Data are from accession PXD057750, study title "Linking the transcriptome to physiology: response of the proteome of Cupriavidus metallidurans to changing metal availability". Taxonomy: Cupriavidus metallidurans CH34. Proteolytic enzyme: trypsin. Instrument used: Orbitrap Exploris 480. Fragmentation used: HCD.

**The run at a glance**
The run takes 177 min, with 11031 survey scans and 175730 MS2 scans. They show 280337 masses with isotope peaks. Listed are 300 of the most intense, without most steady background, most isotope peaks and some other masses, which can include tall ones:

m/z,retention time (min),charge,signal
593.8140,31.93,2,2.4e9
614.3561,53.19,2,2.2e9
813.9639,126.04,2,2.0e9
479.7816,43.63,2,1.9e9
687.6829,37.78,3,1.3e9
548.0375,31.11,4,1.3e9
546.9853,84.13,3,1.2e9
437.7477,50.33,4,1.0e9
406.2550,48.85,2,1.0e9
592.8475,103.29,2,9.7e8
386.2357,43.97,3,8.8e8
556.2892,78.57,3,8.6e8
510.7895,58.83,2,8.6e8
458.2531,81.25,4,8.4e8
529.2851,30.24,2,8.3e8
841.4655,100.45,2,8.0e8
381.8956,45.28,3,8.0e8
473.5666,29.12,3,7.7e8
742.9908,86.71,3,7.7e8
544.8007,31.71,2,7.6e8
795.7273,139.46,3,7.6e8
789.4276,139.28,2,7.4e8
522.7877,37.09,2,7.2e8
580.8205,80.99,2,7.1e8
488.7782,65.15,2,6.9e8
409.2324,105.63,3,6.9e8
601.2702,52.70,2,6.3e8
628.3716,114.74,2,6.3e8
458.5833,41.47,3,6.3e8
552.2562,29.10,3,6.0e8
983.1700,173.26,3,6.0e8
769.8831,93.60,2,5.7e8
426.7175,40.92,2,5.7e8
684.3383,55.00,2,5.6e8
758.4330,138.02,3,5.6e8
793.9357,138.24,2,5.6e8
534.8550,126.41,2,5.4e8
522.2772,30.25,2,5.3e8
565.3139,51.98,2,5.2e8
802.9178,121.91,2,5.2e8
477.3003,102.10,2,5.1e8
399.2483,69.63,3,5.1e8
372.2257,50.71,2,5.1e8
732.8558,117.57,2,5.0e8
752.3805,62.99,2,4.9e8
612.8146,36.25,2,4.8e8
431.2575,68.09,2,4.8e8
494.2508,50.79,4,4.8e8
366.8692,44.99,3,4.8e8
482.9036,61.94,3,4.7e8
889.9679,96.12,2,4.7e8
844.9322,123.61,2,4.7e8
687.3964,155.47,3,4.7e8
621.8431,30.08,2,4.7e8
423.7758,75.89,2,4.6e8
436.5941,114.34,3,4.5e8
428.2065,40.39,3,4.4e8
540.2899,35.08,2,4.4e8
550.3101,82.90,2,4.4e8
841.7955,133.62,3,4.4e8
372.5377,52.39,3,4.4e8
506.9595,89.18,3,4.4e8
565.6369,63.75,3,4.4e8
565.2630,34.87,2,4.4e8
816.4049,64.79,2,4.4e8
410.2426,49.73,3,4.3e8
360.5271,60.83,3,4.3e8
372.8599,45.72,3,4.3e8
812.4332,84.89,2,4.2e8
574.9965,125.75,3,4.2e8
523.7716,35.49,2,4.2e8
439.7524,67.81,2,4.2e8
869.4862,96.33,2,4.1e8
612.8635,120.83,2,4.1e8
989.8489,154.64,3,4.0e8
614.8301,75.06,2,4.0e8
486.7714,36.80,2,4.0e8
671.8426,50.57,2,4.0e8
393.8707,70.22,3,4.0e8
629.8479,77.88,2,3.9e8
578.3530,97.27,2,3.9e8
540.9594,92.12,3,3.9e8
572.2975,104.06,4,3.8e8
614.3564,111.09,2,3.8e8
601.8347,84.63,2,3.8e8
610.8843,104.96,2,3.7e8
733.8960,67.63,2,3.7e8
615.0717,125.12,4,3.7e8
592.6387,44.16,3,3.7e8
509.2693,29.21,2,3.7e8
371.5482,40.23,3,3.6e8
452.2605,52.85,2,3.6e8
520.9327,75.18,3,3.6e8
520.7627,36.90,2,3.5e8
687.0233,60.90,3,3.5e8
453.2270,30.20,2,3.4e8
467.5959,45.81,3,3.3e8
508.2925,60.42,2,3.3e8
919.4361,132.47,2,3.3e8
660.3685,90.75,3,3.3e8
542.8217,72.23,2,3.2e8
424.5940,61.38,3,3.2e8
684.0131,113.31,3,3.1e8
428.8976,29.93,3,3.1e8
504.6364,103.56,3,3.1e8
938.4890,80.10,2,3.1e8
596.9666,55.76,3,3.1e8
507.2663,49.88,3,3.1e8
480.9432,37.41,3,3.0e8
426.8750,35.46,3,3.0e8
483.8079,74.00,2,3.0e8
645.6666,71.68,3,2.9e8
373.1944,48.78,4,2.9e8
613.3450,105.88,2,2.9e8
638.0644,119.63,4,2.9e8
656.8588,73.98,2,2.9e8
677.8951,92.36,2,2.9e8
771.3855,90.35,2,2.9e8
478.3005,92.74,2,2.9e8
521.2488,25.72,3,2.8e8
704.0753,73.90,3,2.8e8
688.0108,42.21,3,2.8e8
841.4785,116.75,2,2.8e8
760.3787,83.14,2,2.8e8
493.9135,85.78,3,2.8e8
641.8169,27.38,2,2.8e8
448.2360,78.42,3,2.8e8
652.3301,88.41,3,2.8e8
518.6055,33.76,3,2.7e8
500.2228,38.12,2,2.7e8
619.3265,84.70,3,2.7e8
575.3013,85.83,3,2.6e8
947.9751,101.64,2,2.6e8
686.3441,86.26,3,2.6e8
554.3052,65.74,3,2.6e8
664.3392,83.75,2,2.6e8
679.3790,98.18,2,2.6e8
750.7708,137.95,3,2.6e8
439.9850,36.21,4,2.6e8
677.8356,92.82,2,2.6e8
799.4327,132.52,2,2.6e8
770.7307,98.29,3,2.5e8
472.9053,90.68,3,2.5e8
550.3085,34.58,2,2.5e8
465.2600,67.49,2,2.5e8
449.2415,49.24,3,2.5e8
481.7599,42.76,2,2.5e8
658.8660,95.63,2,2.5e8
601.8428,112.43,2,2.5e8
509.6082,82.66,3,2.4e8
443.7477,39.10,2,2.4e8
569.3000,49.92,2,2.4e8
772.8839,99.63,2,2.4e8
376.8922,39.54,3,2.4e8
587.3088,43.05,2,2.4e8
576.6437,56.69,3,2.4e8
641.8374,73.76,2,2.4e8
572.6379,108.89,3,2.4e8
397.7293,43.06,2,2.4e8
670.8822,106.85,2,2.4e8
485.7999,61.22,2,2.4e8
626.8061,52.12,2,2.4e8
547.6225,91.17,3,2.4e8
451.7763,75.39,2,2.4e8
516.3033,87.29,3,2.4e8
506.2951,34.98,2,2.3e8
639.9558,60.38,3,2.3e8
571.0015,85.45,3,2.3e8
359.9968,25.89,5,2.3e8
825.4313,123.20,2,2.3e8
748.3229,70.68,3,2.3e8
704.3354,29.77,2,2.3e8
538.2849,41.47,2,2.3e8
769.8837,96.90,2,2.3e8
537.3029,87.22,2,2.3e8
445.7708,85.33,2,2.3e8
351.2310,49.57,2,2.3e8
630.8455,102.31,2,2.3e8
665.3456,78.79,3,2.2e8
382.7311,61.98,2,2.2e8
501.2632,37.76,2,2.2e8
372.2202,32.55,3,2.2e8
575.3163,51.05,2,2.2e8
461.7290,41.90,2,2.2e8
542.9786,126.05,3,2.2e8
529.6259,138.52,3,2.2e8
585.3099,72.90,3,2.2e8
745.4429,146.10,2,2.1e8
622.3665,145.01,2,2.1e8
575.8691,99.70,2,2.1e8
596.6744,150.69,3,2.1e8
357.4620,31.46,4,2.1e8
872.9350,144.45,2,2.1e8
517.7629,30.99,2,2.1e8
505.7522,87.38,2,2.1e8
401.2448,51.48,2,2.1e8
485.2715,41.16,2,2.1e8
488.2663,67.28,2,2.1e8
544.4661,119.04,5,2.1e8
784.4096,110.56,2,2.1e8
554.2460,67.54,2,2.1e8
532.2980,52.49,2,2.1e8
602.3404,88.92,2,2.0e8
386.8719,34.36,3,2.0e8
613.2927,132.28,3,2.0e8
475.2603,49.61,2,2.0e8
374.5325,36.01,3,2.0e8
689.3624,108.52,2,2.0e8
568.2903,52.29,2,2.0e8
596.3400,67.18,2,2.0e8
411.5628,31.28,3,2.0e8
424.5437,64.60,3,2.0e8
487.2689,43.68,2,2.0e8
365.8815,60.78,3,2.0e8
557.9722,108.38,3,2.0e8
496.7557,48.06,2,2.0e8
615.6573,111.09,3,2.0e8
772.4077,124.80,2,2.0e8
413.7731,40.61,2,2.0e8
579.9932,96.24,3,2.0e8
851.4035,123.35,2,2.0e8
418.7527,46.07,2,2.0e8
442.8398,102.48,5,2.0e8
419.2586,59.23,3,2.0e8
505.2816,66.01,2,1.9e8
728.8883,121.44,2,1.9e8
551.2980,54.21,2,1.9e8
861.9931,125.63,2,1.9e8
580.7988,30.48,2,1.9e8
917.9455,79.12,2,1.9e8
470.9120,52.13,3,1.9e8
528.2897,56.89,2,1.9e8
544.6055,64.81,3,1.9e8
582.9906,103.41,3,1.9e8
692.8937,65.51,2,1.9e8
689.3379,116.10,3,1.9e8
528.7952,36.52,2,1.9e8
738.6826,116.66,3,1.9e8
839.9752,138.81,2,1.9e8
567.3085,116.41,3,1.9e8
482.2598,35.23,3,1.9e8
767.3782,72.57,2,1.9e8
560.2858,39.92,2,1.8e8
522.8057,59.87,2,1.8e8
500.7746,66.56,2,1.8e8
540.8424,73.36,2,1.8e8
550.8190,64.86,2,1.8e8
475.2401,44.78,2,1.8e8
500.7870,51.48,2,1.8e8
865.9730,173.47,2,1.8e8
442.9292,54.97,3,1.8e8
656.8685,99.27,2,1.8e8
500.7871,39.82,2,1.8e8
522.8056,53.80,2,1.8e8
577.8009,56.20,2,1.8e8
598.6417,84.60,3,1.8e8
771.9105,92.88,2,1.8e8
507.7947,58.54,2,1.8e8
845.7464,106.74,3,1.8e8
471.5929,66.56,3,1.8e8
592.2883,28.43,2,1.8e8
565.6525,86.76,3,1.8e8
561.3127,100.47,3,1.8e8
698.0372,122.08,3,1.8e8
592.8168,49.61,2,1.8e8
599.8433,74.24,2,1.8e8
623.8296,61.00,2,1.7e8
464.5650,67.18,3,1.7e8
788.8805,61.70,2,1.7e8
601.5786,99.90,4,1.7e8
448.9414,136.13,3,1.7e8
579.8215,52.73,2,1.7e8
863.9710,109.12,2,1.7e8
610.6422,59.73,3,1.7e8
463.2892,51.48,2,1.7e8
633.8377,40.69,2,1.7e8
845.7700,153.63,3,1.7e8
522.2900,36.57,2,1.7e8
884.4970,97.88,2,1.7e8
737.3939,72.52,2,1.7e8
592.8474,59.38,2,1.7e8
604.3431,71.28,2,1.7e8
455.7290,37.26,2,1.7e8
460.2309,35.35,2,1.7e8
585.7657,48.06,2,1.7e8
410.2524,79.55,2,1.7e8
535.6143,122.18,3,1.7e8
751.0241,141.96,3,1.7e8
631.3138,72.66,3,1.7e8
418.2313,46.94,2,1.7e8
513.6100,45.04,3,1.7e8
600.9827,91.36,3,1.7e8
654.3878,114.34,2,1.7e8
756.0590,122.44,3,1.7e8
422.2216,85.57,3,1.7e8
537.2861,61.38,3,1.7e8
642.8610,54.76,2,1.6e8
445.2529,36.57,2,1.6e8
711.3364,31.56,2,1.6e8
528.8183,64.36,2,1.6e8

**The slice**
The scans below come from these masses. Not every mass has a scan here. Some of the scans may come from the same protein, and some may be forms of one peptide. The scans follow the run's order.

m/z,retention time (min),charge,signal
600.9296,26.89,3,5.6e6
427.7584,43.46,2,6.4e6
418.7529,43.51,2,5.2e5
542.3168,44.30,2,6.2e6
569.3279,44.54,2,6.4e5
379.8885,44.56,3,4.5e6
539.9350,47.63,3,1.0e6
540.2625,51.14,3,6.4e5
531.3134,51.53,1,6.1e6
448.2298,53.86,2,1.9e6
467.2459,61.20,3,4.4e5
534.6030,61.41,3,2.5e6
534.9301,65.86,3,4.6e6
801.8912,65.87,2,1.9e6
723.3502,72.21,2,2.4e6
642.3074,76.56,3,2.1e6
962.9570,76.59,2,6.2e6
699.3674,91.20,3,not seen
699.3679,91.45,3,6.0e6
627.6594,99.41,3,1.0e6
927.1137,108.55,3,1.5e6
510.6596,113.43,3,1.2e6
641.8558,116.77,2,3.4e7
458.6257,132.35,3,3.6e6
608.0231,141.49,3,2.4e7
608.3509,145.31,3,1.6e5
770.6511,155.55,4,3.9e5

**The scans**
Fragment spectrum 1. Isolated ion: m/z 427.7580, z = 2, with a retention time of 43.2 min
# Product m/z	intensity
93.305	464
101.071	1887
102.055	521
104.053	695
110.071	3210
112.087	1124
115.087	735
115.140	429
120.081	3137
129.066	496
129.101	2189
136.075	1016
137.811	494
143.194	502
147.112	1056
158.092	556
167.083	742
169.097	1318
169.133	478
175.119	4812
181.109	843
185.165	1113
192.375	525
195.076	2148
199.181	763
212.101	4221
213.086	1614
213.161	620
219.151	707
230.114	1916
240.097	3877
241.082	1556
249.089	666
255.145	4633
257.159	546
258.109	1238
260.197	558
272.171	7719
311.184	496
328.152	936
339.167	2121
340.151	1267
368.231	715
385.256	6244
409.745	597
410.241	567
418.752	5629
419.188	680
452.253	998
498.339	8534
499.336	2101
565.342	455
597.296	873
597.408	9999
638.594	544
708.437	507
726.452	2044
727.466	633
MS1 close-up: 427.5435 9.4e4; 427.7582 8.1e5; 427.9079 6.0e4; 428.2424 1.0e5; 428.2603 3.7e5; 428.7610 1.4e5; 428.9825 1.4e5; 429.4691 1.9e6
Best match: QEVIIPR
Match probability: 0.99
Close rivals: none
Protein: Beta sliding clamp (dnaN, Q1LSI8)
Peak annotations: 101.071 -> a1; 102.055 -> imm(E); 112.087 -> imm(R-NH3); 158.092 -> y1-NH3; 175.119 -> y1; 185.165 -> internal VI-CO; 213.161 -> internal VI; 230.114 -> a2; 240.097 -> b2-H2O; 241.082 -> b2-NH3; 255.145 -> y2-NH3; 258.109 -> b2; 272.171 -> y2; 339.167 -> b3-H2O; 340.151 -> b3-NH3; 368.231 -> y3-NH3; 385.256 -> y3; 418.752 -> prec-H2O^2; 452.253 -> b4-H2O; 498.339 -> y4; 597.408 -> y5; 708.437 -> y6-H2O; 726.452 -> y6

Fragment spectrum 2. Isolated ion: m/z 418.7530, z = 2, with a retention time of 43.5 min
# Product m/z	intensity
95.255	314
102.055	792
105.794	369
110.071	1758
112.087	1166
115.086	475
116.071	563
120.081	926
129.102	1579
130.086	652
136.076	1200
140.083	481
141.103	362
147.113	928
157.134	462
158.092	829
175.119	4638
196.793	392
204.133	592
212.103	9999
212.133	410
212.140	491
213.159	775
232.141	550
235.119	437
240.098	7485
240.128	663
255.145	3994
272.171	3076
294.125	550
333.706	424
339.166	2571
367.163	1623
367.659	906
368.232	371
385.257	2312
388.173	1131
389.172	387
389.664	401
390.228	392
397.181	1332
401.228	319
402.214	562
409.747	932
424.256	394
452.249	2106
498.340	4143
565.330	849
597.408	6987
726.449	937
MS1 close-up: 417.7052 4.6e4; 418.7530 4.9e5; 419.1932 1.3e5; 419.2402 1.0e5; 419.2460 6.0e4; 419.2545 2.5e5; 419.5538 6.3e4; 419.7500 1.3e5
Against scan 1, the neutral mass is about 18.01 Da lighter. Shared peaks include that scan's y1, y2, y3, y4 and y5. Shifted by that mass: that scan's b2 to 240.098.
Best match: QE(-h2o)VIIPR
Match probability: 0.65
Close rivals: none
Protein: Beta sliding clamp (dnaN, Q1LSI8), if the peptide is right
Peak annotations: 112.087 -> imm(R-NH3); 158.092 -> y1-NH3; 175.119 -> y1; 212.103 -> a2; 213.159 -> internal VI; 240.098 -> b2; 255.145 -> y2-NH3; 272.171 -> y2; 339.166 -> b3; 368.232 -> y3-NH3; 385.257 -> y3; 409.747 -> prec-H2O^2; 424.256 -> a4; 452.249 -> b4; 498.340 -> y4; 565.330 -> b5; 597.408 -> y5

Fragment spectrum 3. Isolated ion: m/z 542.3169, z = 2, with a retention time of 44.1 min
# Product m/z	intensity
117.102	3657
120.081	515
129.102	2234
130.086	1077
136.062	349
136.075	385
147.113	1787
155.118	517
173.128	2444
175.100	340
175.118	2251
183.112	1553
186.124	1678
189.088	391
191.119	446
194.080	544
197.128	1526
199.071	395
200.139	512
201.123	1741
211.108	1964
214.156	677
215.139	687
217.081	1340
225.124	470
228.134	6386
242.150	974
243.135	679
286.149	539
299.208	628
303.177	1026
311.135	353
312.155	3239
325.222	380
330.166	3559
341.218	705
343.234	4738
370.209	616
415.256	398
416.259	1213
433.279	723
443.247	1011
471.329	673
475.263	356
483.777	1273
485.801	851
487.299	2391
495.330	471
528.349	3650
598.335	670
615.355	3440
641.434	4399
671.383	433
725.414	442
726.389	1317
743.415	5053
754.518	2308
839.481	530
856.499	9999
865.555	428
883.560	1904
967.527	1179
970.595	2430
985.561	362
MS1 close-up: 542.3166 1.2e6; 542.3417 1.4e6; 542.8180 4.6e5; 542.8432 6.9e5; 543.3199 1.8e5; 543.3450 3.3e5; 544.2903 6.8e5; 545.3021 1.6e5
Best match: VQLQQALQR
Match probability: 0.99
Close rivals: none
Protein: Beta sliding clamp (dnaN, Q1LSI8)
Peak annotations: 175.118 -> y1; 200.139 -> a2; 211.108 -> b2-NH3; 228.134 -> b2; 286.149 -> y2-NH3; 303.177 -> y2; 341.218 -> b3; 370.209 -> internal QLQ; 416.259 -> y3; 487.299 -> y4; 598.335 -> y5-NH3; 615.355 -> y5; 726.389 -> y6-NH3; 743.415 -> y6; 856.499 -> y7; 967.527 -> y8-NH3

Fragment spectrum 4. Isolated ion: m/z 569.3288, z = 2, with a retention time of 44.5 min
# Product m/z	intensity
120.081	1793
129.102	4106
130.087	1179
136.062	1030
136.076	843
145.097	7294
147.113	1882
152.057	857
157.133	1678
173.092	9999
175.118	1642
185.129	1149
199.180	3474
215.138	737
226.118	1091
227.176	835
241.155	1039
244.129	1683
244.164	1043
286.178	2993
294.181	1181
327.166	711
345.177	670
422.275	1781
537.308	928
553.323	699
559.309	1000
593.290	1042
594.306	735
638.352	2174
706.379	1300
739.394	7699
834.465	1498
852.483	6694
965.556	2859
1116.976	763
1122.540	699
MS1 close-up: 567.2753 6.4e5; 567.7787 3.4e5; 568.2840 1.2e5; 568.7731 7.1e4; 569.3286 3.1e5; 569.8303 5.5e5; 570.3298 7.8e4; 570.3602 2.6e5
Best match: TAILTTDKFK
Match probability: 0.99
Close rivals: none
Protein: Beta sliding clamp (dnaN, Q1LSI8)
Peak annotations: 120.081 -> imm(F); 129.102 -> y1-H2O; 130.087 -> y1-NH3; 145.097 -> a2; 147.113 -> y1; 157.133 -> internal AI-CO; 173.092 -> b2; 185.129 -> internal AI; 199.180 -> internal IL-CO; 215.138 -> internal LT; 227.176 -> internal IL; 244.129 -> internal DK; 286.178 -> b3; 294.181 -> y2; 327.166 -> internal TDK-H2O; 345.177 -> internal TDK; 422.275 -> y3; 537.308 -> y4; 638.352 -> y5; 739.394 -> y6; 834.465 -> y7-H2O; 852.483 -> y7; 965.556 -> y8

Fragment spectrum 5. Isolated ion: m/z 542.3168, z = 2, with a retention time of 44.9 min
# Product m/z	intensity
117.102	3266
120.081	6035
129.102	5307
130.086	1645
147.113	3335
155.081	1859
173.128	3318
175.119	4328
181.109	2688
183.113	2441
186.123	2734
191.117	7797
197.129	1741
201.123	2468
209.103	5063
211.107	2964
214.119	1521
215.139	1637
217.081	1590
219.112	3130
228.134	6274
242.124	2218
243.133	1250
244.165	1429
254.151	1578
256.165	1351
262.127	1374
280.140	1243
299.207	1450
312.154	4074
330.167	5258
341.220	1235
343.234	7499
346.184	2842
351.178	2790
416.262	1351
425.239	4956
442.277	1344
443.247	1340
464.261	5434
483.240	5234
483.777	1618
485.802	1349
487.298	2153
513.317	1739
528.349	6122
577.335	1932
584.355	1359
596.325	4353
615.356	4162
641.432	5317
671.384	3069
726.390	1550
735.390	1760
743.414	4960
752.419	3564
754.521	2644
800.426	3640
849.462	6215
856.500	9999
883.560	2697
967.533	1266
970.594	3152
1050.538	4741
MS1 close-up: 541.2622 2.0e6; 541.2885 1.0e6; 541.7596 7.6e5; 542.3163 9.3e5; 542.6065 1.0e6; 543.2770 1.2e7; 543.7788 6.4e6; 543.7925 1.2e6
The same precursor as scan 3. Recurring here: scan 3's b2, b3, y1, y3, y4, y5, y6 and y7.
Best match: VQLQQALQR
Match probability: 0.99
Close rivals: none
Protein: Beta sliding clamp (dnaN, Q1LSI8)
Peak annotations: 175.119 -> y1; 211.107 -> b2-NH3; 228.134 -> b2; 341.220 -> b3; 416.262 -> y3; 487.298 -> y4; 615.356 -> y5; 726.390 -> y6-NH3; 743.414 -> y6; 856.500 -> y7; 967.533 -> y8-NH3
Probably co-isolated: HAAALIGGSPGVLHGNR, charge 3, m/z 542.97; its peaks: 209.103 -> b2; 280.140 -> b3; 346.184 -> y3; 351.178 -> b4; 464.261 -> b5; 483.240 -> y4; 596.325 -> y5; 752.419 -> y7; 1050.538 -> y11

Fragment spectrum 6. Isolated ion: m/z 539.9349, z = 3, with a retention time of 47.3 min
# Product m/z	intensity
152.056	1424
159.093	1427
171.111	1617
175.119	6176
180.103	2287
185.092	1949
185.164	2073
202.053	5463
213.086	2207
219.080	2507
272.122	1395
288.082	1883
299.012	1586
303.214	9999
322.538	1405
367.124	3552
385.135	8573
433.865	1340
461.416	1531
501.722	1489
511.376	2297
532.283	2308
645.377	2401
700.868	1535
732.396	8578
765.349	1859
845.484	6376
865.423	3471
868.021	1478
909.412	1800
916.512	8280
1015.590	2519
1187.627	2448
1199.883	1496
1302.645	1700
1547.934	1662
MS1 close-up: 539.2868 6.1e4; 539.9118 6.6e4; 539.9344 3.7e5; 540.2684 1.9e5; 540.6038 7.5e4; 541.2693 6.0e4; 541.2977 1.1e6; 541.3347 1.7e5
Best match: AM(ox)PDGDVALSLNDKR
Match probability: 0.99
Close rivals: none
Protein: Beta sliding clamp (dnaN, Q1LSI8)
Peak annotations: 171.111 -> internal VA; 175.119 -> y1; 185.092 -> internal PD-CO; 213.086 -> internal PD; 219.080 -> b2; 272.122 -> internal GDV; 288.082 -> internal DGD; 303.214 -> y2; 385.135 -> internal PDGD; 532.283 -> y4; 645.377 -> y5; 732.396 -> y6; 845.484 -> y7; 916.512 -> y8; 1015.590 -> y9; 1187.627 -> y11; 1302.645 -> y12

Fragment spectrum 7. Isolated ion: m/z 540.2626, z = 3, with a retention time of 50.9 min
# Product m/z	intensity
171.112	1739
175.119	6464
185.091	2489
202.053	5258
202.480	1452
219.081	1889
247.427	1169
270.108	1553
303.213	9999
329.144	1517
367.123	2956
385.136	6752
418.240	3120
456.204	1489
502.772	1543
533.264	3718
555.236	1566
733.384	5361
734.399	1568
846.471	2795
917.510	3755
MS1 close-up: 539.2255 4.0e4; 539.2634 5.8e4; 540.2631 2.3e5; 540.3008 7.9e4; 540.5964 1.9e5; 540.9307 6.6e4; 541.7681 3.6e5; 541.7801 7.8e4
Relative to scan 6, the neutral mass is about 0.98 Da heavier. The peaks in common include scan 6's b2, y1 and y2. Shifted by that mass: that scan's y4 to 533.264, y6 to 733.384, y7 to 846.471, y8 to 917.510.
Best match: AM(ox)PDGDVALSLN(deam)DKR
Match probability: 0.98
Close rivals: none
Protein: Beta sliding clamp (dnaN, Q1LSI8)
Peak annotations: 171.112 -> internal VA; 175.119 -> y1; 219.081 -> b2; 270.108 -> internal PDG; 303.213 -> y2; 385.136 -> internal PDGD; 418.240 -> y3; 533.264 -> y4; 733.384 -> y6; 846.471 -> y7; 917.510 -> y8

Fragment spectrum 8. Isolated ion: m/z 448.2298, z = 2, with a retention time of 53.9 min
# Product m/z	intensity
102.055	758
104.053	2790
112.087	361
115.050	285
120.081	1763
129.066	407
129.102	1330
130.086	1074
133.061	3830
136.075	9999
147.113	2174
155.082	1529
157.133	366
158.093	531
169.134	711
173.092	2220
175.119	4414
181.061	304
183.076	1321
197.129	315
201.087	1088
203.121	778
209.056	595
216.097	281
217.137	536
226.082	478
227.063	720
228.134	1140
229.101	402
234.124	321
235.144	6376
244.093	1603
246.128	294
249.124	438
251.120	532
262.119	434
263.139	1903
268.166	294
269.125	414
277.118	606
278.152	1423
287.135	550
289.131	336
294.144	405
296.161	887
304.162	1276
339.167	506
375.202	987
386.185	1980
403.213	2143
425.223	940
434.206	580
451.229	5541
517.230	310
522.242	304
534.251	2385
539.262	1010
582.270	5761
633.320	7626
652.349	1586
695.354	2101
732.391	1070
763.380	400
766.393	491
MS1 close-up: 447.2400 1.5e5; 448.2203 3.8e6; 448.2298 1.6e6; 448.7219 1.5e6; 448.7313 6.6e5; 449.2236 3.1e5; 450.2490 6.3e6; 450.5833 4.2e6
Best match: YVVMPMR
Match probability: 0.99
Close rivals: none
Protein: Beta sliding clamp (dnaN, Q1LSI8)
Peak annotations: 104.053 -> imm(M); 112.087 -> imm(R-NH3); 136.075 -> imm(Y); 158.093 -> y1-NH3; 175.119 -> y1; 229.101 -> internal MP; 235.144 -> a2; 263.139 -> b2; 289.131 -> y2-NH3; 386.185 -> y3-NH3; 403.213 -> y3; 517.230 -> y4-NH3; 534.251 -> y4; 633.320 -> y5; 732.391 -> y6
Probably co-isolated: EALMFER, charge 2, m/z 448.22; its peaks: 201.087 -> b2; 304.162 -> y2; 451.229 -> y3; 582.270 -> y4; 695.354 -> y5; 766.393 -> y6

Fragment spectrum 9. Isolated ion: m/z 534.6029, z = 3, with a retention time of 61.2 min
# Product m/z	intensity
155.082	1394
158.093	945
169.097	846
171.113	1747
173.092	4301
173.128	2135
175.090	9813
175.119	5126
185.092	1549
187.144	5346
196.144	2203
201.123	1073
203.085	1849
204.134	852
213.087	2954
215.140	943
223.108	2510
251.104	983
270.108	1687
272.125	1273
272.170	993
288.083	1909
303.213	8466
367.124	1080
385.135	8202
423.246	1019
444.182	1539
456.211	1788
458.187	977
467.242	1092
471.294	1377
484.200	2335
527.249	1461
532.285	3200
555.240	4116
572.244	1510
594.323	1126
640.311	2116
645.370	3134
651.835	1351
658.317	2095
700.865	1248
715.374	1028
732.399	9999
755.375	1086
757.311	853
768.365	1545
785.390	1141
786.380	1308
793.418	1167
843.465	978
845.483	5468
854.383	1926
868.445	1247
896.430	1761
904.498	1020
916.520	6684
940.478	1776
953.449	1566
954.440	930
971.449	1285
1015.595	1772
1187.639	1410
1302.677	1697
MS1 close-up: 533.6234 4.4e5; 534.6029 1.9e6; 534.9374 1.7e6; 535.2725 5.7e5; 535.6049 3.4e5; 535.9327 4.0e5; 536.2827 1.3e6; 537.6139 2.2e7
Compared with scan 6, this peptide measures about 16.00 Da lighter. Recurring here: scan 6's y2, y4, y5, y6, y7, y8, y9 and y11. Moved by the same mass: scan 6's b2 to 203.085.
Best match: AMPDGDVALSLNDKR
Match probability: 0.99
Close rivals: none
Protein: Beta sliding clamp (dnaN, Q1LSI8)
Peak annotations: 158.093 -> y1-NH3; 171.113 -> internal VA; 173.128 -> internal LS-CO; 175.090 -> a2; 175.119 -> y1; 185.092 -> internal PD-CO; 201.123 -> internal LS; 203.085 -> b2; 213.087 -> internal PD; 270.108 -> internal PDG; 272.125 -> internal GDV; 288.083 -> internal DGD; 303.213 -> y2; 385.135 -> internal PDGD; 423.246 -> y7^2; 467.242 -> y13^3; 484.200 -> internal PDGDV; 532.285 -> y4; 555.240 -> internal PDGDVA; 594.323 -> y11^2; 645.370 -> y5; 651.835 -> y12^2; 715.374 -> y6-NH3; 732.399 -> y6; 757.311 -> b8; 845.483 -> y7; 916.520 -> y8; 1015.595 -> y9; 1187.639 -> y11; 1302.677 -> y12

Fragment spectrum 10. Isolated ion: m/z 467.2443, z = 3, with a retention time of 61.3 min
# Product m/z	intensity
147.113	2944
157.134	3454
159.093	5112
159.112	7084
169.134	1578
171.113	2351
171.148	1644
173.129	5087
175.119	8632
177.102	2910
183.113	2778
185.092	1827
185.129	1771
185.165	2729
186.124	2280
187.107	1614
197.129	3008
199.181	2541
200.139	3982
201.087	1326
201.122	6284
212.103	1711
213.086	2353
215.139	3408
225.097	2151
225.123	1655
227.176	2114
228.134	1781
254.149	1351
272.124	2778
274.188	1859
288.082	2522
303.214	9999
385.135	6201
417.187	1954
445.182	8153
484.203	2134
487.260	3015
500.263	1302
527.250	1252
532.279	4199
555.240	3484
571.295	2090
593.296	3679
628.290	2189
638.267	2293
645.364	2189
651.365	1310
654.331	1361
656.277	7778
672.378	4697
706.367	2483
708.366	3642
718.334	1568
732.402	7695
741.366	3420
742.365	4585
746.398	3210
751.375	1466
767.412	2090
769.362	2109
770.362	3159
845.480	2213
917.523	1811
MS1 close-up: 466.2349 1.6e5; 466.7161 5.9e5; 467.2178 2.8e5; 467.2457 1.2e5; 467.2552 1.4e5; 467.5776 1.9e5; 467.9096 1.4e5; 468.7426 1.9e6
Compared with scan 9, this peptide measures about 202.08 Da lighter. Recurring here: that scan's y1, y2, y4, y5, y6 and y7. Shifted by that mass: scan 9's b8 to 555.240 (b6 here).
Best match: PDGDVALSLNDKR
Match probability: 0.99
Close rivals: none
Protein: Beta sliding clamp (dnaN, Q1LSI8)
Peak annotations: 175.119 -> y1; 185.092 -> a2; 213.086 -> b2; 272.124 -> internal GDV; 288.082 -> internal DGD; 303.214 -> y2; 385.135 -> b4; 484.203 -> b5; 532.279 -> y4; 555.240 -> b6; 645.364 -> y5; 732.402 -> y6; 845.480 -> y7

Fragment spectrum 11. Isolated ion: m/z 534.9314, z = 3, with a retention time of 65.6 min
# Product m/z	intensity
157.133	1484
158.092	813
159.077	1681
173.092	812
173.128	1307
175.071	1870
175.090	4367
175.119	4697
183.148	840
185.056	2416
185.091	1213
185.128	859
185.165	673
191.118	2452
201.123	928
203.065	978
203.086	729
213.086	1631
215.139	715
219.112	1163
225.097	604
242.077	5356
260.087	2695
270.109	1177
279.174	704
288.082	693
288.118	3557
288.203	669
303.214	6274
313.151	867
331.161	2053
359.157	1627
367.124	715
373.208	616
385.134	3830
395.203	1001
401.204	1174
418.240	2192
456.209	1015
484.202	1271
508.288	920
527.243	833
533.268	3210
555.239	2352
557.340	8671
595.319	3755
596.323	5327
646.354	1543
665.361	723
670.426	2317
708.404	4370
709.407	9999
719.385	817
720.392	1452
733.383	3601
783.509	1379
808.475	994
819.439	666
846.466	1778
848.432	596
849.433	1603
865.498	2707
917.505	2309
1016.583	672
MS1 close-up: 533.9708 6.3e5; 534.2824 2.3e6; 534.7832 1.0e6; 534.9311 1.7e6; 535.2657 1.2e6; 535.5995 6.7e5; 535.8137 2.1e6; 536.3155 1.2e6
Relative to scan 9, the neutral mass is about 0.99 Da heavier. The peaks in common include that scan's b2, y1 and y2. Shifted by that mass: scan 9's y4 to 533.268, y5 to 646.354, y6 to 733.383, y7 to 846.466, y8 to 917.505.
Best match: AMPDGDVALSLN(deam)DKR
Match probability: 0.99
Close rivals: none
Protein: Beta sliding clamp (dnaN, Q1LSI8)
Peak annotations: 158.092 -> y1-NH3; 175.090 -> a2; 175.119 -> y1; 203.086 -> b2; 270.109 -> internal PDG; 288.082 -> internal DGD; 303.214 -> y2; 359.157 -> internal N(deam)DK; 385.134 -> internal PDGD; 418.240 -> y3; 484.202 -> internal PDGDV; 533.268 -> y4; 555.239 -> internal PDGDVA; 646.354 -> y5; 733.383 -> y6; 846.466 -> y7; 917.505 -> y8; 1016.583 -> y9

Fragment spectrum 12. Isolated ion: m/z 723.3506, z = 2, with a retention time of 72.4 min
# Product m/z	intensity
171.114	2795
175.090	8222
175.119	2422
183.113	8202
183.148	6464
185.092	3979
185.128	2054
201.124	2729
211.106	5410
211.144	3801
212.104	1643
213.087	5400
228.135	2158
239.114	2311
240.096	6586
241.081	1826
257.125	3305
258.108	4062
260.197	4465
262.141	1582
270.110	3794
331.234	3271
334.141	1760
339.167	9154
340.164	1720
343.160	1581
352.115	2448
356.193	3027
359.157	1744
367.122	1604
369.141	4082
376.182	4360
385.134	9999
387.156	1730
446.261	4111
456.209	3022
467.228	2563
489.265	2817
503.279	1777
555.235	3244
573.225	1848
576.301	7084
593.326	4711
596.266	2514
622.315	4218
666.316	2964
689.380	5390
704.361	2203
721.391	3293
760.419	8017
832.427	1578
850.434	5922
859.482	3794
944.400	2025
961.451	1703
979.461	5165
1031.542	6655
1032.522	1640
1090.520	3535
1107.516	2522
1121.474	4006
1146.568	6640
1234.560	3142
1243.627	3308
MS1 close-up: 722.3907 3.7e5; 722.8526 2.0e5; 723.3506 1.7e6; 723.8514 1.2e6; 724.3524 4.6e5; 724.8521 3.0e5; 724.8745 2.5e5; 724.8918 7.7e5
Compared with scan 9, the neutral mass is about 156.10 Da lighter. Moved by the same mass: that scan's y4 to 376.182 (y3 here), y5 to 489.265 (y4 here), y6 to 576.301 (y5 here), y7 to 689.380 (y6 here), y8 to 760.419 (y7 here).
Best match: AMPDGDVALSLNDK
Match probability: 0.99
Close rivals: none
Protein: Beta sliding clamp (dnaN, Q1LSI8)
Peak annotations: 175.090 -> a2; 262.141 -> y2; 270.110 -> internal PDG; 343.160 -> internal LND; 359.157 -> y3-NH3; 376.182 -> y3; 385.134 -> internal PDGD; 489.265 -> y4; 576.301 -> y5; 622.315 -> y12^2; 689.380 -> y6; 760.419 -> y7; 859.482 -> y8; 1031.542 -> y10; 1146.568 -> y11; 1243.627 -> y12

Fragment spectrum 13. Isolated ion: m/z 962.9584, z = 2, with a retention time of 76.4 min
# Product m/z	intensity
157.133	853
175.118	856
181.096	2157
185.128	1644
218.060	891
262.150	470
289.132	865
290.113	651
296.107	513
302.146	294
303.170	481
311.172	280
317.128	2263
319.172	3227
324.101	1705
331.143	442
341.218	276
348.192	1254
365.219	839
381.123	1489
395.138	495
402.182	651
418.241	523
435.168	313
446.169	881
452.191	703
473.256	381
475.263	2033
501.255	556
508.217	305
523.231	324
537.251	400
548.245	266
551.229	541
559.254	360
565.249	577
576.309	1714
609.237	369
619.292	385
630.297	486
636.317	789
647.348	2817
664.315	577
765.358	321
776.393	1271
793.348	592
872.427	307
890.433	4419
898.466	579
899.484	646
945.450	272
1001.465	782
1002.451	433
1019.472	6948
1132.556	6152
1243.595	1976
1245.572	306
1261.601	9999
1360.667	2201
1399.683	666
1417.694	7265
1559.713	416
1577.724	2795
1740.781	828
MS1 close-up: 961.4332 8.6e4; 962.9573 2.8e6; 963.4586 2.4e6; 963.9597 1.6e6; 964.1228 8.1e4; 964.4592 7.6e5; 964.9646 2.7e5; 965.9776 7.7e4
Best match: LAYC(cam)GVELENEATGVGSR
Match probability: 0.99
Close rivals: none
Protein: Beta sliding clamp (dnaN, Q1LSI8)
Peak annotations: 157.133 -> a2; 175.118 -> y1; 185.128 -> b2; 218.060 -> internal C(cam)G; 262.150 -> y2; 296.107 -> internal YC(cam)-CO; 302.146 -> y3-NH3; 317.128 -> internal C(cam)GV; 319.172 -> y3; 324.101 -> internal YC(cam); 348.192 -> b3; 381.123 -> internal YC(cam)G; 395.138 -> internal AYC(cam); 418.241 -> y4; 446.169 -> internal C(cam)GVE; 475.263 -> y5; 508.217 -> b4; 537.251 -> a5; 565.249 -> b5; 576.309 -> y6; 636.317 -> a6; 647.348 -> y7; 664.315 -> b6; 765.358 -> a7; 776.393 -> y8; 793.348 -> b7; 872.427 -> y9-H2O; 890.433 -> y9; 1001.465 -> y10-H2O; 1002.451 -> y10-NH3; 1019.472 -> y10; 1132.556 -> y11; 1243.595 -> y12-H2O; 1261.601 -> y12; 1360.667 -> y13; 1399.683 -> y14-H2O; 1417.694 -> y14; 1559.713 -> y15-H2O; 1577.724 -> y15; 1740.781 -> y16

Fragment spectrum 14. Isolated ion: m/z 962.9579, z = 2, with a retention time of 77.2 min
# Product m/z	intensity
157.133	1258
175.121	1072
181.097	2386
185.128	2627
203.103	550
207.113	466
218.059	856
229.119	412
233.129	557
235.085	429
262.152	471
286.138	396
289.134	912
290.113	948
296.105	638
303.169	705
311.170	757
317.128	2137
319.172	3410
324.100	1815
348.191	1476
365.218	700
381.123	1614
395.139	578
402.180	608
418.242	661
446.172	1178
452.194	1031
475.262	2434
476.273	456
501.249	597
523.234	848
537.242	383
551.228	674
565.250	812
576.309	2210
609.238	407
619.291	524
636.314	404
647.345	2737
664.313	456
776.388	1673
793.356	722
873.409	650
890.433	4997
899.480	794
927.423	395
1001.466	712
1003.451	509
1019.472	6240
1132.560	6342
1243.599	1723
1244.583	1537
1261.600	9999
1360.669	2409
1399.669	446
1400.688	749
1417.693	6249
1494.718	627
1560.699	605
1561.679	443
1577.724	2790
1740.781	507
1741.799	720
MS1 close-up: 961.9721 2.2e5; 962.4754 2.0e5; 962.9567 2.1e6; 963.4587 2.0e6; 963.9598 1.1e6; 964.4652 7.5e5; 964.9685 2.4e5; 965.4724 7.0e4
The same precursor as scan 13. Recurring here: that scan's y9, y10, y11, y12, y13, y14, y15 and y16.
Best match: LAYC(cam)GVELENEATGVGSR
Match probability: 0.99
Close rivals: none
Protein: Beta sliding clamp (dnaN, Q1LSI8)
Peak annotations: 157.133 -> a2; 175.121 -> y1; 185.128 -> b2; 218.059 -> internal C(cam)G; 229.119 -> internal VE; 262.152 -> y2; 286.138 -> internal GVE; 296.105 -> internal YC(cam)-CO; 317.128 -> internal C(cam)GV; 319.172 -> y3; 324.100 -> internal YC(cam); 348.191 -> b3; 381.123 -> internal YC(cam)G; 395.139 -> internal AYC(cam); 418.242 -> y4; 446.172 -> internal C(cam)GVE; 475.262 -> y5; 565.250 -> b5; 576.309 -> y6; 636.314 -> a6; 647.345 -> y7; 664.313 -> b6; 776.388 -> y8; 793.356 -> b7; 873.409 -> y9-NH3; 890.433 -> y9; 1001.466 -> y10-H2O; 1019.472 -> y10; 1132.560 -> y11; 1243.599 -> y12-H2O; 1244.583 -> y12-NH3; 1261.600 -> y12; 1360.669 -> y13; 1399.669 -> y14-H2O; 1417.693 -> y14; 1560.699 -> y15-NH3; 1577.724 -> y15; 1740.781 -> y16; 1741.799 -> y16+i

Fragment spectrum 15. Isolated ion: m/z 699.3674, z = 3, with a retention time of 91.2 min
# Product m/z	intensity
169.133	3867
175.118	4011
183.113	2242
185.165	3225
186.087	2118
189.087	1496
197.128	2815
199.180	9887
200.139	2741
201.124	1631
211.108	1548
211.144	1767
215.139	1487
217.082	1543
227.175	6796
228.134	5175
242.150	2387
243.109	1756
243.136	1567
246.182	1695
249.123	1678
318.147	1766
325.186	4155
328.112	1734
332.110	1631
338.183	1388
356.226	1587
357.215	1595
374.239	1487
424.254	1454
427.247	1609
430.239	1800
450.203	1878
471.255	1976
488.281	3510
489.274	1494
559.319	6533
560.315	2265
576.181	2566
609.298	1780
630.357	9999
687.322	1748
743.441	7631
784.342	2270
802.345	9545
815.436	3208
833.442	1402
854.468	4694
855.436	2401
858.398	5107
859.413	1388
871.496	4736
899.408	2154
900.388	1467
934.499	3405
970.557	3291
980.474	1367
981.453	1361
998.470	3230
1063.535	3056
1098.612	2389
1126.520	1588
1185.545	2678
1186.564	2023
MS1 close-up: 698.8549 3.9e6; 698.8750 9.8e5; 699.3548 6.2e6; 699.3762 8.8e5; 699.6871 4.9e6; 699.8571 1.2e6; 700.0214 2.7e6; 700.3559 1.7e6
Best match: LLEDTDDPVQVQLAANQVK
Match probability: 0.99
Close rivals: none
Protein: Beta sliding clamp (dnaN, Q1LSI8)
Peak annotations: 169.133 -> internal PV-CO; 186.087 -> internal AN; 189.087 -> internal DT-CO; 197.128 -> internal PV; 199.180 -> a2; 200.139 -> internal VQ-CO; 217.082 -> internal DT; 227.175 -> b2; 228.134 -> internal VQ; 242.150 -> internal QL; 243.109 -> internal NQ; 246.182 -> y2; 325.186 -> internal PVQ; 328.112 -> internal DDP; 332.110 -> internal DTD; 356.226 -> y3-H2O; 357.215 -> y3-NH3; 374.239 -> y3; 424.254 -> internal PVQV; 471.255 -> y4-NH3; 488.281 -> y4; 559.319 -> y5; 630.357 -> y6; 687.322 -> b6; 743.441 -> y7; 784.342 -> b7-H2O; 802.345 -> b7; 854.468 -> y8-NH3; 871.496 -> y8; 899.408 -> b8; 970.557 -> y9; 998.470 -> b9; 1098.612 -> y10; 1126.520 -> b10

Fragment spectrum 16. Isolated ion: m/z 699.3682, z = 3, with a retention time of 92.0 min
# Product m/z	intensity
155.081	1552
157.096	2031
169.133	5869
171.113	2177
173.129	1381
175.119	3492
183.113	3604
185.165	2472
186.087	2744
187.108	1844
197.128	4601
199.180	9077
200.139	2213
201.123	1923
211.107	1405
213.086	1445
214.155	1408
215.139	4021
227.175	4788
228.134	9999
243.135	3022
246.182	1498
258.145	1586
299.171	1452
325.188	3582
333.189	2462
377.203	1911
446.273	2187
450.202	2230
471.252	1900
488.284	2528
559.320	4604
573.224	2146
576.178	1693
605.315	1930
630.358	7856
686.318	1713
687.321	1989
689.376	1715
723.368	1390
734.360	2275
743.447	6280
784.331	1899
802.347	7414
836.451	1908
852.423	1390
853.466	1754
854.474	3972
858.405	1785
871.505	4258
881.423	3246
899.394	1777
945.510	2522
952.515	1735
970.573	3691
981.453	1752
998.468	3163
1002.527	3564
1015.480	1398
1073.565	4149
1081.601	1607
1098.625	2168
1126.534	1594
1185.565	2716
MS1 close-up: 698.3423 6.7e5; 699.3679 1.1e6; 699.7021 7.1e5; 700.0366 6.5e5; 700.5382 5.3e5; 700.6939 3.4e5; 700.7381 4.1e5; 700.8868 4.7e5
The same precursor as scan 15. The peaks in common include scan 15's y2, y4, y5, y6, y7, y8, y9 and y10.
Best match: LLEDTDDPVQVQLAANQVK
Match probability: 0.99
Close rivals: none
Protein: Beta sliding clamp (dnaN, Q1LSI8)
Peak annotations: 199.180 -> a2; 227.175 -> b2; 246.182 -> y2; 325.188 -> internal PVQ; 471.252 -> b4; 488.284 -> y4; 559.320 -> y5; 630.358 -> y6; 687.321 -> b6; 743.447 -> y7; 784.331 -> b7-H2O; 802.347 -> b7; 854.474 -> y8-NH3; 871.505 -> y8; 899.394 -> b8; 970.573 -> y9; 998.468 -> b9; 1081.601 -> y10-NH3; 1098.625 -> y10; 1126.534 -> b10

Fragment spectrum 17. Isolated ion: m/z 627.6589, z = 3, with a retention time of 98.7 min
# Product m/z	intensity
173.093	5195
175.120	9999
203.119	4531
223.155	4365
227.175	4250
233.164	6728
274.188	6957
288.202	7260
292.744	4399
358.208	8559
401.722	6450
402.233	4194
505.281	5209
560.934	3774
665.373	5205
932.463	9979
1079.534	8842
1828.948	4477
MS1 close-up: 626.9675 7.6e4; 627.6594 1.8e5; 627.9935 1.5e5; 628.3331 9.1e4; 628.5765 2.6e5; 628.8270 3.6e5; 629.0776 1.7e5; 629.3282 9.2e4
Best match: HLLAMVHFAMAQQDIR
Match probability: 0.90
Close rivals: none
Protein: Beta sliding clamp (dnaN, Q1LSI8)
Peak annotations: 175.120 -> y1; 223.155 -> a2; 227.175 -> internal LL; 288.202 -> y2; 401.722 -> b7^2; 665.373 -> b6; 932.463 -> y8; 1079.534 -> y9

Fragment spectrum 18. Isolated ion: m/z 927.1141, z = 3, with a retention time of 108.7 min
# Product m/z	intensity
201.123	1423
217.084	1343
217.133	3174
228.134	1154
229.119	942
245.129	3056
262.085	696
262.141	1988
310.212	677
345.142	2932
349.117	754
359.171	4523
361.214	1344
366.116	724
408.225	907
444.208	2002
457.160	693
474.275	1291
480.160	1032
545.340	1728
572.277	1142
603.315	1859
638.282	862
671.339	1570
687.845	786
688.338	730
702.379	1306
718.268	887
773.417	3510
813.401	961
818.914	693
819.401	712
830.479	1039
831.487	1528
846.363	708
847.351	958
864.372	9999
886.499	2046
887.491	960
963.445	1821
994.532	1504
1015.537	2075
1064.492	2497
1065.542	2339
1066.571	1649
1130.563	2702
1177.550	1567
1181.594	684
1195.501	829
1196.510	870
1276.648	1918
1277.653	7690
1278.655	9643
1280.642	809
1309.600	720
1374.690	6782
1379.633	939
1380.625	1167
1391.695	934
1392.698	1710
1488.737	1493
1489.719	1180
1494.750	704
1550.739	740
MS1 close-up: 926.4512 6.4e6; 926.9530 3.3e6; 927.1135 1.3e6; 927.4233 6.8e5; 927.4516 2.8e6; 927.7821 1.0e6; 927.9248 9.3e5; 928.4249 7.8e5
Best match: SEQVQVSLGDSNSSALITVPEDDNFK
Match probability: 0.90
Close rivals: none
Protein: Beta sliding clamp (dnaN, Q1LSI8)
Peak annotations: 217.084 -> b2; 345.142 -> b3; 408.225 -> y3; 444.208 -> b4; 457.160 -> internal PEDD; 572.277 -> b5; 638.282 -> y5; 671.339 -> b6; 718.268 -> internal PEDDNF; 846.363 -> y7-H2O; 847.351 -> y7-NH3; 864.372 -> y7; 963.445 -> y8; 1064.492 -> y9
Probably co-isolated: M(ox)SMNPFDEIAVEEAVR, charge 2, m/z 927.42; its peaks: 366.116 -> b3; 480.160 -> b4; 603.315 -> y5; 702.379 -> y6; 773.417 -> y7; 886.499 -> y8; 1374.690 -> y12; 1488.737 -> y13

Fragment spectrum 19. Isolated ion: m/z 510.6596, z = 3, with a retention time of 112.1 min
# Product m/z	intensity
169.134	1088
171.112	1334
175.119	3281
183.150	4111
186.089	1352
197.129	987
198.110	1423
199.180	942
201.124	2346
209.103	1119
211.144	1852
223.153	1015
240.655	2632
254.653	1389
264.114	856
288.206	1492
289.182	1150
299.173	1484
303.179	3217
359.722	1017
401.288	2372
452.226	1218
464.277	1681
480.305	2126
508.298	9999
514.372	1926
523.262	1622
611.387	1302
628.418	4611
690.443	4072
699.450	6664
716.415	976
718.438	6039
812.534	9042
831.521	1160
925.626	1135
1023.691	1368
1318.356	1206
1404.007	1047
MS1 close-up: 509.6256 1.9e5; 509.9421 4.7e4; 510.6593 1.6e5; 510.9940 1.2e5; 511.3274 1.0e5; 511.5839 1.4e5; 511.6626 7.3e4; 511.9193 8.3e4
Best match: RHTLPILANLLIR
Match probability: 0.99
Close rivals: none
Protein: Beta sliding clamp (dnaN, Q1LSI8)
Peak annotations: 175.119 -> y1; 183.150 -> internal LP-CO; 186.089 -> internal AN; 198.110 -> b3^2; 211.144 -> internal LP; 254.653 -> b4^2; 288.206 -> y2; 299.173 -> internal LAN; 303.179 -> b5^2; 359.722 -> b6^2; 401.288 -> y3; 480.305 -> a4; 508.298 -> b4; 514.372 -> y4; 611.387 -> y5-NH3; 628.418 -> y5; 690.443 -> a6; 699.450 -> y6; 718.438 -> b6; 812.534 -> y7; 831.521 -> b7; 925.626 -> y8

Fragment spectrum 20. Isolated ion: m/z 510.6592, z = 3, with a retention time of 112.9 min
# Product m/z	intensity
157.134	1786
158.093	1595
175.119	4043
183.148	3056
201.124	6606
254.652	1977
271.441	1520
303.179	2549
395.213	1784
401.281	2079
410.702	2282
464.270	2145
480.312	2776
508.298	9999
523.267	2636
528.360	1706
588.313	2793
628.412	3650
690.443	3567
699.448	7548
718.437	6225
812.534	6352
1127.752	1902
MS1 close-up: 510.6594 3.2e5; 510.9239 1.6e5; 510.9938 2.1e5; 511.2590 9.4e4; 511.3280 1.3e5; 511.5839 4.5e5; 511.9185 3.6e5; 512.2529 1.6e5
Same precursor as scan 19. Recurring here: that scan's b4^2, b5^2, b6, y1, y3, y5, y6 and y7.
Best match: RHTLPILANLLIR
Match probability: 0.99
Close rivals: none
Protein: Beta sliding clamp (dnaN, Q1LSI8)
Peak annotations: 158.093 -> y1-NH3; 175.119 -> y1; 254.652 -> b4^2; 303.179 -> b5^2; 395.213 -> b3; 401.281 -> y3; 508.298 -> b4; 628.412 -> y5; 690.443 -> a6; 699.448 -> y6; 718.437 -> b6; 812.534 -> y7

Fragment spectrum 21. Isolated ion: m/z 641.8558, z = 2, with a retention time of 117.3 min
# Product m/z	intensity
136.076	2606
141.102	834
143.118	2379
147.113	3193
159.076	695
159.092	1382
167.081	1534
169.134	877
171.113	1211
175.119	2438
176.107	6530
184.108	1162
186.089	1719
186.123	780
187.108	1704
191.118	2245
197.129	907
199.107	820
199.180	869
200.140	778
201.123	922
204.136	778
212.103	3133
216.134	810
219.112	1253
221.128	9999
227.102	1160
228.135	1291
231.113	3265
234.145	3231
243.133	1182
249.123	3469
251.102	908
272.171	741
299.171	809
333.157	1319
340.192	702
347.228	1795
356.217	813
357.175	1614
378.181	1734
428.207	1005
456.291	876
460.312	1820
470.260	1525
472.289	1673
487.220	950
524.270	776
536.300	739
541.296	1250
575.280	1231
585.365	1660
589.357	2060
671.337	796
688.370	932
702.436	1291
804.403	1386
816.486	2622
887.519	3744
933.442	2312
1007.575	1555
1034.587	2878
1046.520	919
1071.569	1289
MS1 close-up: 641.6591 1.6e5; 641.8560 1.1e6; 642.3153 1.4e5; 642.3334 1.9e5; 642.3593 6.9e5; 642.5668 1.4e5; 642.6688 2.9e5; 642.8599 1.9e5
Best match: FTFANIELISK
Match probability: 0.99
Close rivals: none
Protein: Beta sliding clamp (dnaN, Q1LSI8)
Peak annotations: 147.113 -> y1; 216.134 -> y2-H2O; 221.128 -> a2; 231.113 -> b2-H2O; 234.145 -> y2; 249.123 -> b2; 299.171 -> internal ANI; 333.157 -> internal FAN; 347.228 -> y3; 356.217 -> internal IEL; 357.175 -> internal NIE; 378.181 -> b3-H2O; 460.312 -> y4; 470.260 -> internal NIEL; 589.357 -> y5; 702.436 -> y6; 816.486 -> y7; 887.519 -> y8; 1034.587 -> y9

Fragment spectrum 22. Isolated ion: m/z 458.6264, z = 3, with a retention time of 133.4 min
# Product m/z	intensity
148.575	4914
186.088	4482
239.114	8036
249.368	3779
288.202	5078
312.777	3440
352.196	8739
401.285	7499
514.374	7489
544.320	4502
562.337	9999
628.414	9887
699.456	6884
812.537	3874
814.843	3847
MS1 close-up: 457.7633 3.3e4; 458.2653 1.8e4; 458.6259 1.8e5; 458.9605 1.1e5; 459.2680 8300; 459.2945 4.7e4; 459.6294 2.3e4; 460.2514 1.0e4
Relative to scan 20, the neutral mass is about 156.10 Da lighter. Recurring here: that scan's y3, y5, y6 and y7. Shifted by that mass: scan 20's b3 to 239.114 (b2 here), b4 to 352.196 (b3 here), b6 to 562.337 (b5 here).
Best match: HTLPILANLLIR
Match probability: 0.99
Close rivals: none
Protein: Beta sliding clamp (dnaN, Q1LSI8)
Peak annotations: 186.088 -> internal AN; 239.114 -> b2; 288.202 -> y2; 352.196 -> b3; 401.285 -> y3; 514.374 -> y4; 544.320 -> b5-H2O; 562.337 -> b5; 628.414 -> y5; 699.456 -> y6; 812.537 -> y7

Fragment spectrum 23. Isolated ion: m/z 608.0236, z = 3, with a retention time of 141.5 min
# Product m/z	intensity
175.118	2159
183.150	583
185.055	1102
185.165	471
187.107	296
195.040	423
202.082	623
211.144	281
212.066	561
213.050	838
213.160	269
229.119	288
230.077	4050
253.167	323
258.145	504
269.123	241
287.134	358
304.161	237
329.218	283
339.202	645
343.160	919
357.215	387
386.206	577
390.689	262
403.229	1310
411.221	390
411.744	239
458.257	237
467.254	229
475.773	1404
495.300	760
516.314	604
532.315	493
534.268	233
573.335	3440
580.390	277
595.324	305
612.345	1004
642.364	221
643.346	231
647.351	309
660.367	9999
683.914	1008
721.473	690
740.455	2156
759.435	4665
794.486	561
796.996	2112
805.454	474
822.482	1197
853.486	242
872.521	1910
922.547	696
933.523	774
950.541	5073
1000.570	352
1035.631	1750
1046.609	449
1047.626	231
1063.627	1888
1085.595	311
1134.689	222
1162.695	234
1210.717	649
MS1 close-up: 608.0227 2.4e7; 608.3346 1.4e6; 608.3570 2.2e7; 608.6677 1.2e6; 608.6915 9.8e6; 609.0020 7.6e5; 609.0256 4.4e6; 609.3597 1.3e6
Best match: DNLLRPLQIVSGIVER
Match probability: 0.99
Close rivals: none
Protein: Beta sliding clamp (dnaN, Q1LSI8)
Peak annotations: 175.118 -> y1; 183.150 -> internal PL-CO; 185.165 -> internal IV-CO; 187.107 -> internal VS; 202.082 -> a2; 211.144 -> internal PL; 212.066 -> b2-H2O; 213.050 -> b2-NH3; 213.160 -> internal IV; 229.119 -> internal VE; 230.077 -> b2; 258.145 -> internal SGI; 287.134 -> y2-NH3; 304.161 -> y2; 339.202 -> internal PLQ; 343.160 -> b3; 357.215 -> internal IVSG; 386.206 -> y3-NH3; 403.229 -> y3; 411.744 -> b7^2; 475.773 -> b8^2; 495.300 -> internal RPLQ; 516.314 -> y4; 532.315 -> b9^2; 573.335 -> y5; 595.324 -> b5-NH3; 612.345 -> b5; 643.346 -> y6-NH3; 660.367 -> y6; 683.914 -> y12^2; 740.455 -> y13^2; 759.435 -> y7; 794.486 -> a7; 796.996 -> y14^2; 805.454 -> b7-NH3; 822.482 -> b7; 872.521 -> y8; 922.547 -> a8; 933.523 -> b8-NH3; 950.541 -> b8; 1000.570 -> y9; 1035.631 -> a9; 1063.627 -> b9; 1162.695 -> b10; 1210.717 -> y11

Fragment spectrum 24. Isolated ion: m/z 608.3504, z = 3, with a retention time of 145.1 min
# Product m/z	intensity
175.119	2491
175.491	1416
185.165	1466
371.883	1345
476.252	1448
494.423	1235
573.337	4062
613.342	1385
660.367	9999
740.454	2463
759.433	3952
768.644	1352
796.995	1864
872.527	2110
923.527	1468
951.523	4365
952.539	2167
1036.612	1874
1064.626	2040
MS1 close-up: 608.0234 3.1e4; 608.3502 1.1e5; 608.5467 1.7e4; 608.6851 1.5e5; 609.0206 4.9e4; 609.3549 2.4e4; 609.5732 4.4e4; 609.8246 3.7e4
Relative to scan 23, the neutral mass is about 0.98 Da heavier. The peaks in common include that scan's y1, y5, y6, y7, y8, y13^2 and y14^2. Shifted by that mass: that scan's b8 to 951.523.
Best match: DN(deam)LLRPLQIVSGIVER
Match probability: 0.98
Close rivals: none
Protein: Beta sliding clamp (dnaN, Q1LSI8)
Peak annotations: 175.119 -> y1; 573.337 -> y5; 660.367 -> y6; 740.454 -> y13^2; 759.433 -> y7; 796.995 -> y14^2; 872.527 -> y8; 923.527 -> a8; 951.523 -> b8

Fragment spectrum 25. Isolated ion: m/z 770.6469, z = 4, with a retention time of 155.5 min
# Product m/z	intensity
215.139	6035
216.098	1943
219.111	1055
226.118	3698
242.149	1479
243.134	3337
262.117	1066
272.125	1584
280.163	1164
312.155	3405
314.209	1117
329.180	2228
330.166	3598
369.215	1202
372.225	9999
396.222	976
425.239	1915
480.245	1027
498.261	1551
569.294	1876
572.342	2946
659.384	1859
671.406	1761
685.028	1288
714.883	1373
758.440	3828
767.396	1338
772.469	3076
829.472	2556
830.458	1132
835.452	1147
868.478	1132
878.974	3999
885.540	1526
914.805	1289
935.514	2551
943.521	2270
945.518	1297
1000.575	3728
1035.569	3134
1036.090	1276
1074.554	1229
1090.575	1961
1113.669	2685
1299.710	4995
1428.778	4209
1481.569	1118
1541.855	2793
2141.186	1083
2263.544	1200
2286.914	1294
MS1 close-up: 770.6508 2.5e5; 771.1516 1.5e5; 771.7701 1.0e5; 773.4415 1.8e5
Best match: FALQTLAAEEFPTVAEAAEFNASVSLPQK
Match probability: 0.90
Close rivals: none
Protein: Beta sliding clamp (dnaN, Q1LSI8)
Peak annotations: 219.111 -> b2; 272.125 -> internal AAE; 369.215 -> internal PTVA; 372.225 -> y3; 569.294 -> internal PTVAEA; 572.342 -> y5; 671.406 -> y6; 758.440 -> y7; 829.472 -> y8; 943.521 -> y9; 945.518 -> b9; 1074.554 -> b10; 1090.575 -> y10
Probably co-isolated: LESLLSQLEGEIDILQVEKR, charge 3, m/z 771.43; its peaks: 243.134 -> b2; 330.166 -> b3; 659.384 -> y5; 772.469 -> y6; 1000.575 -> y8; 1113.669 -> y9; 1428.778 -> y12; 1541.855 -> y13

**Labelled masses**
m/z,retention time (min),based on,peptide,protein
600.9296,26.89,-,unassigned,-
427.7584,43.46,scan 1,QEVIIPR,dnaN
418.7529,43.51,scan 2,QE(-h2o)VIIPR (uncertain),"dnaN, if the peptide is right"
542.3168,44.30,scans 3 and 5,VQLQQALQR,dnaN
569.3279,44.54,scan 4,TAILTTDKFK,dnaN
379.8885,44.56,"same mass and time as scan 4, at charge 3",TAILTTDKFK,dnaN
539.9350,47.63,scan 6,AM(ox)PDGDVALSLNDKR,dnaN
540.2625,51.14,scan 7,AM(ox)PDGDVALSLN(deam)DKR,dnaN
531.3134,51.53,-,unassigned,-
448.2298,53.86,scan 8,YVVMPMR,dnaN
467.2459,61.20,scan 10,PDGDVALSLNDKR,dnaN
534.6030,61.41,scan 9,AMPDGDVALSLNDKR,dnaN
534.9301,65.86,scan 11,AMPDGDVALSLN(deam)DKR,dnaN
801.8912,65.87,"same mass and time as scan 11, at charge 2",AMPDGDVALSLN(deam)DKR,dnaN
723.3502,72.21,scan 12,AMPDGDVALSLNDK,dnaN
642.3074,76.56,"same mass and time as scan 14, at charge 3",LAYC(cam)GVELENEATGVGSR,dnaN
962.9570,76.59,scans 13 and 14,LAYC(cam)GVELENEATGVGSR,dnaN
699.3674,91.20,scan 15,LLEDTDDPVQVQLAANQVK,dnaN
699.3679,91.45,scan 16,LLEDTDDPVQVQLAANQVK,dnaN
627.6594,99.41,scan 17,HLLAMVHFAMAQQDIR,dnaN
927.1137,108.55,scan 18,SEQVQVSLGDSNSSALITVPEDDNFK,dnaN
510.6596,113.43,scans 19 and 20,RHTLPILANLLIR,dnaN
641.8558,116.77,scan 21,FTFANIELISK,dnaN
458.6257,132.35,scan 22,HTLPILANLLIR,dnaN
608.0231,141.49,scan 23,DNLLRPLQIVSGIVER,dnaN
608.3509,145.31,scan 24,DN(deam)LLRPLQIVSGIVER,dnaN
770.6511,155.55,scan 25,FALQTLAAEEFPTVAEAAEFNASVSLPQK,dnaN

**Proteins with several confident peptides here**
- Scans 1, 3, 4, 5, 6, 7, 8, 9, 10, 11, 12, 13, 14, 15, 16, 17, 18, 19, 20, 21, 22, 23, 24 and 25: 16 peptides of Beta sliding clamp (dnaN, Q1LSI8). These scans cover residues 9-37, 82-96, 106-134, 138-153, 178-202, 211-240, 266-284 and 338-370 of its 371 residues. Scan 2 may belong here too.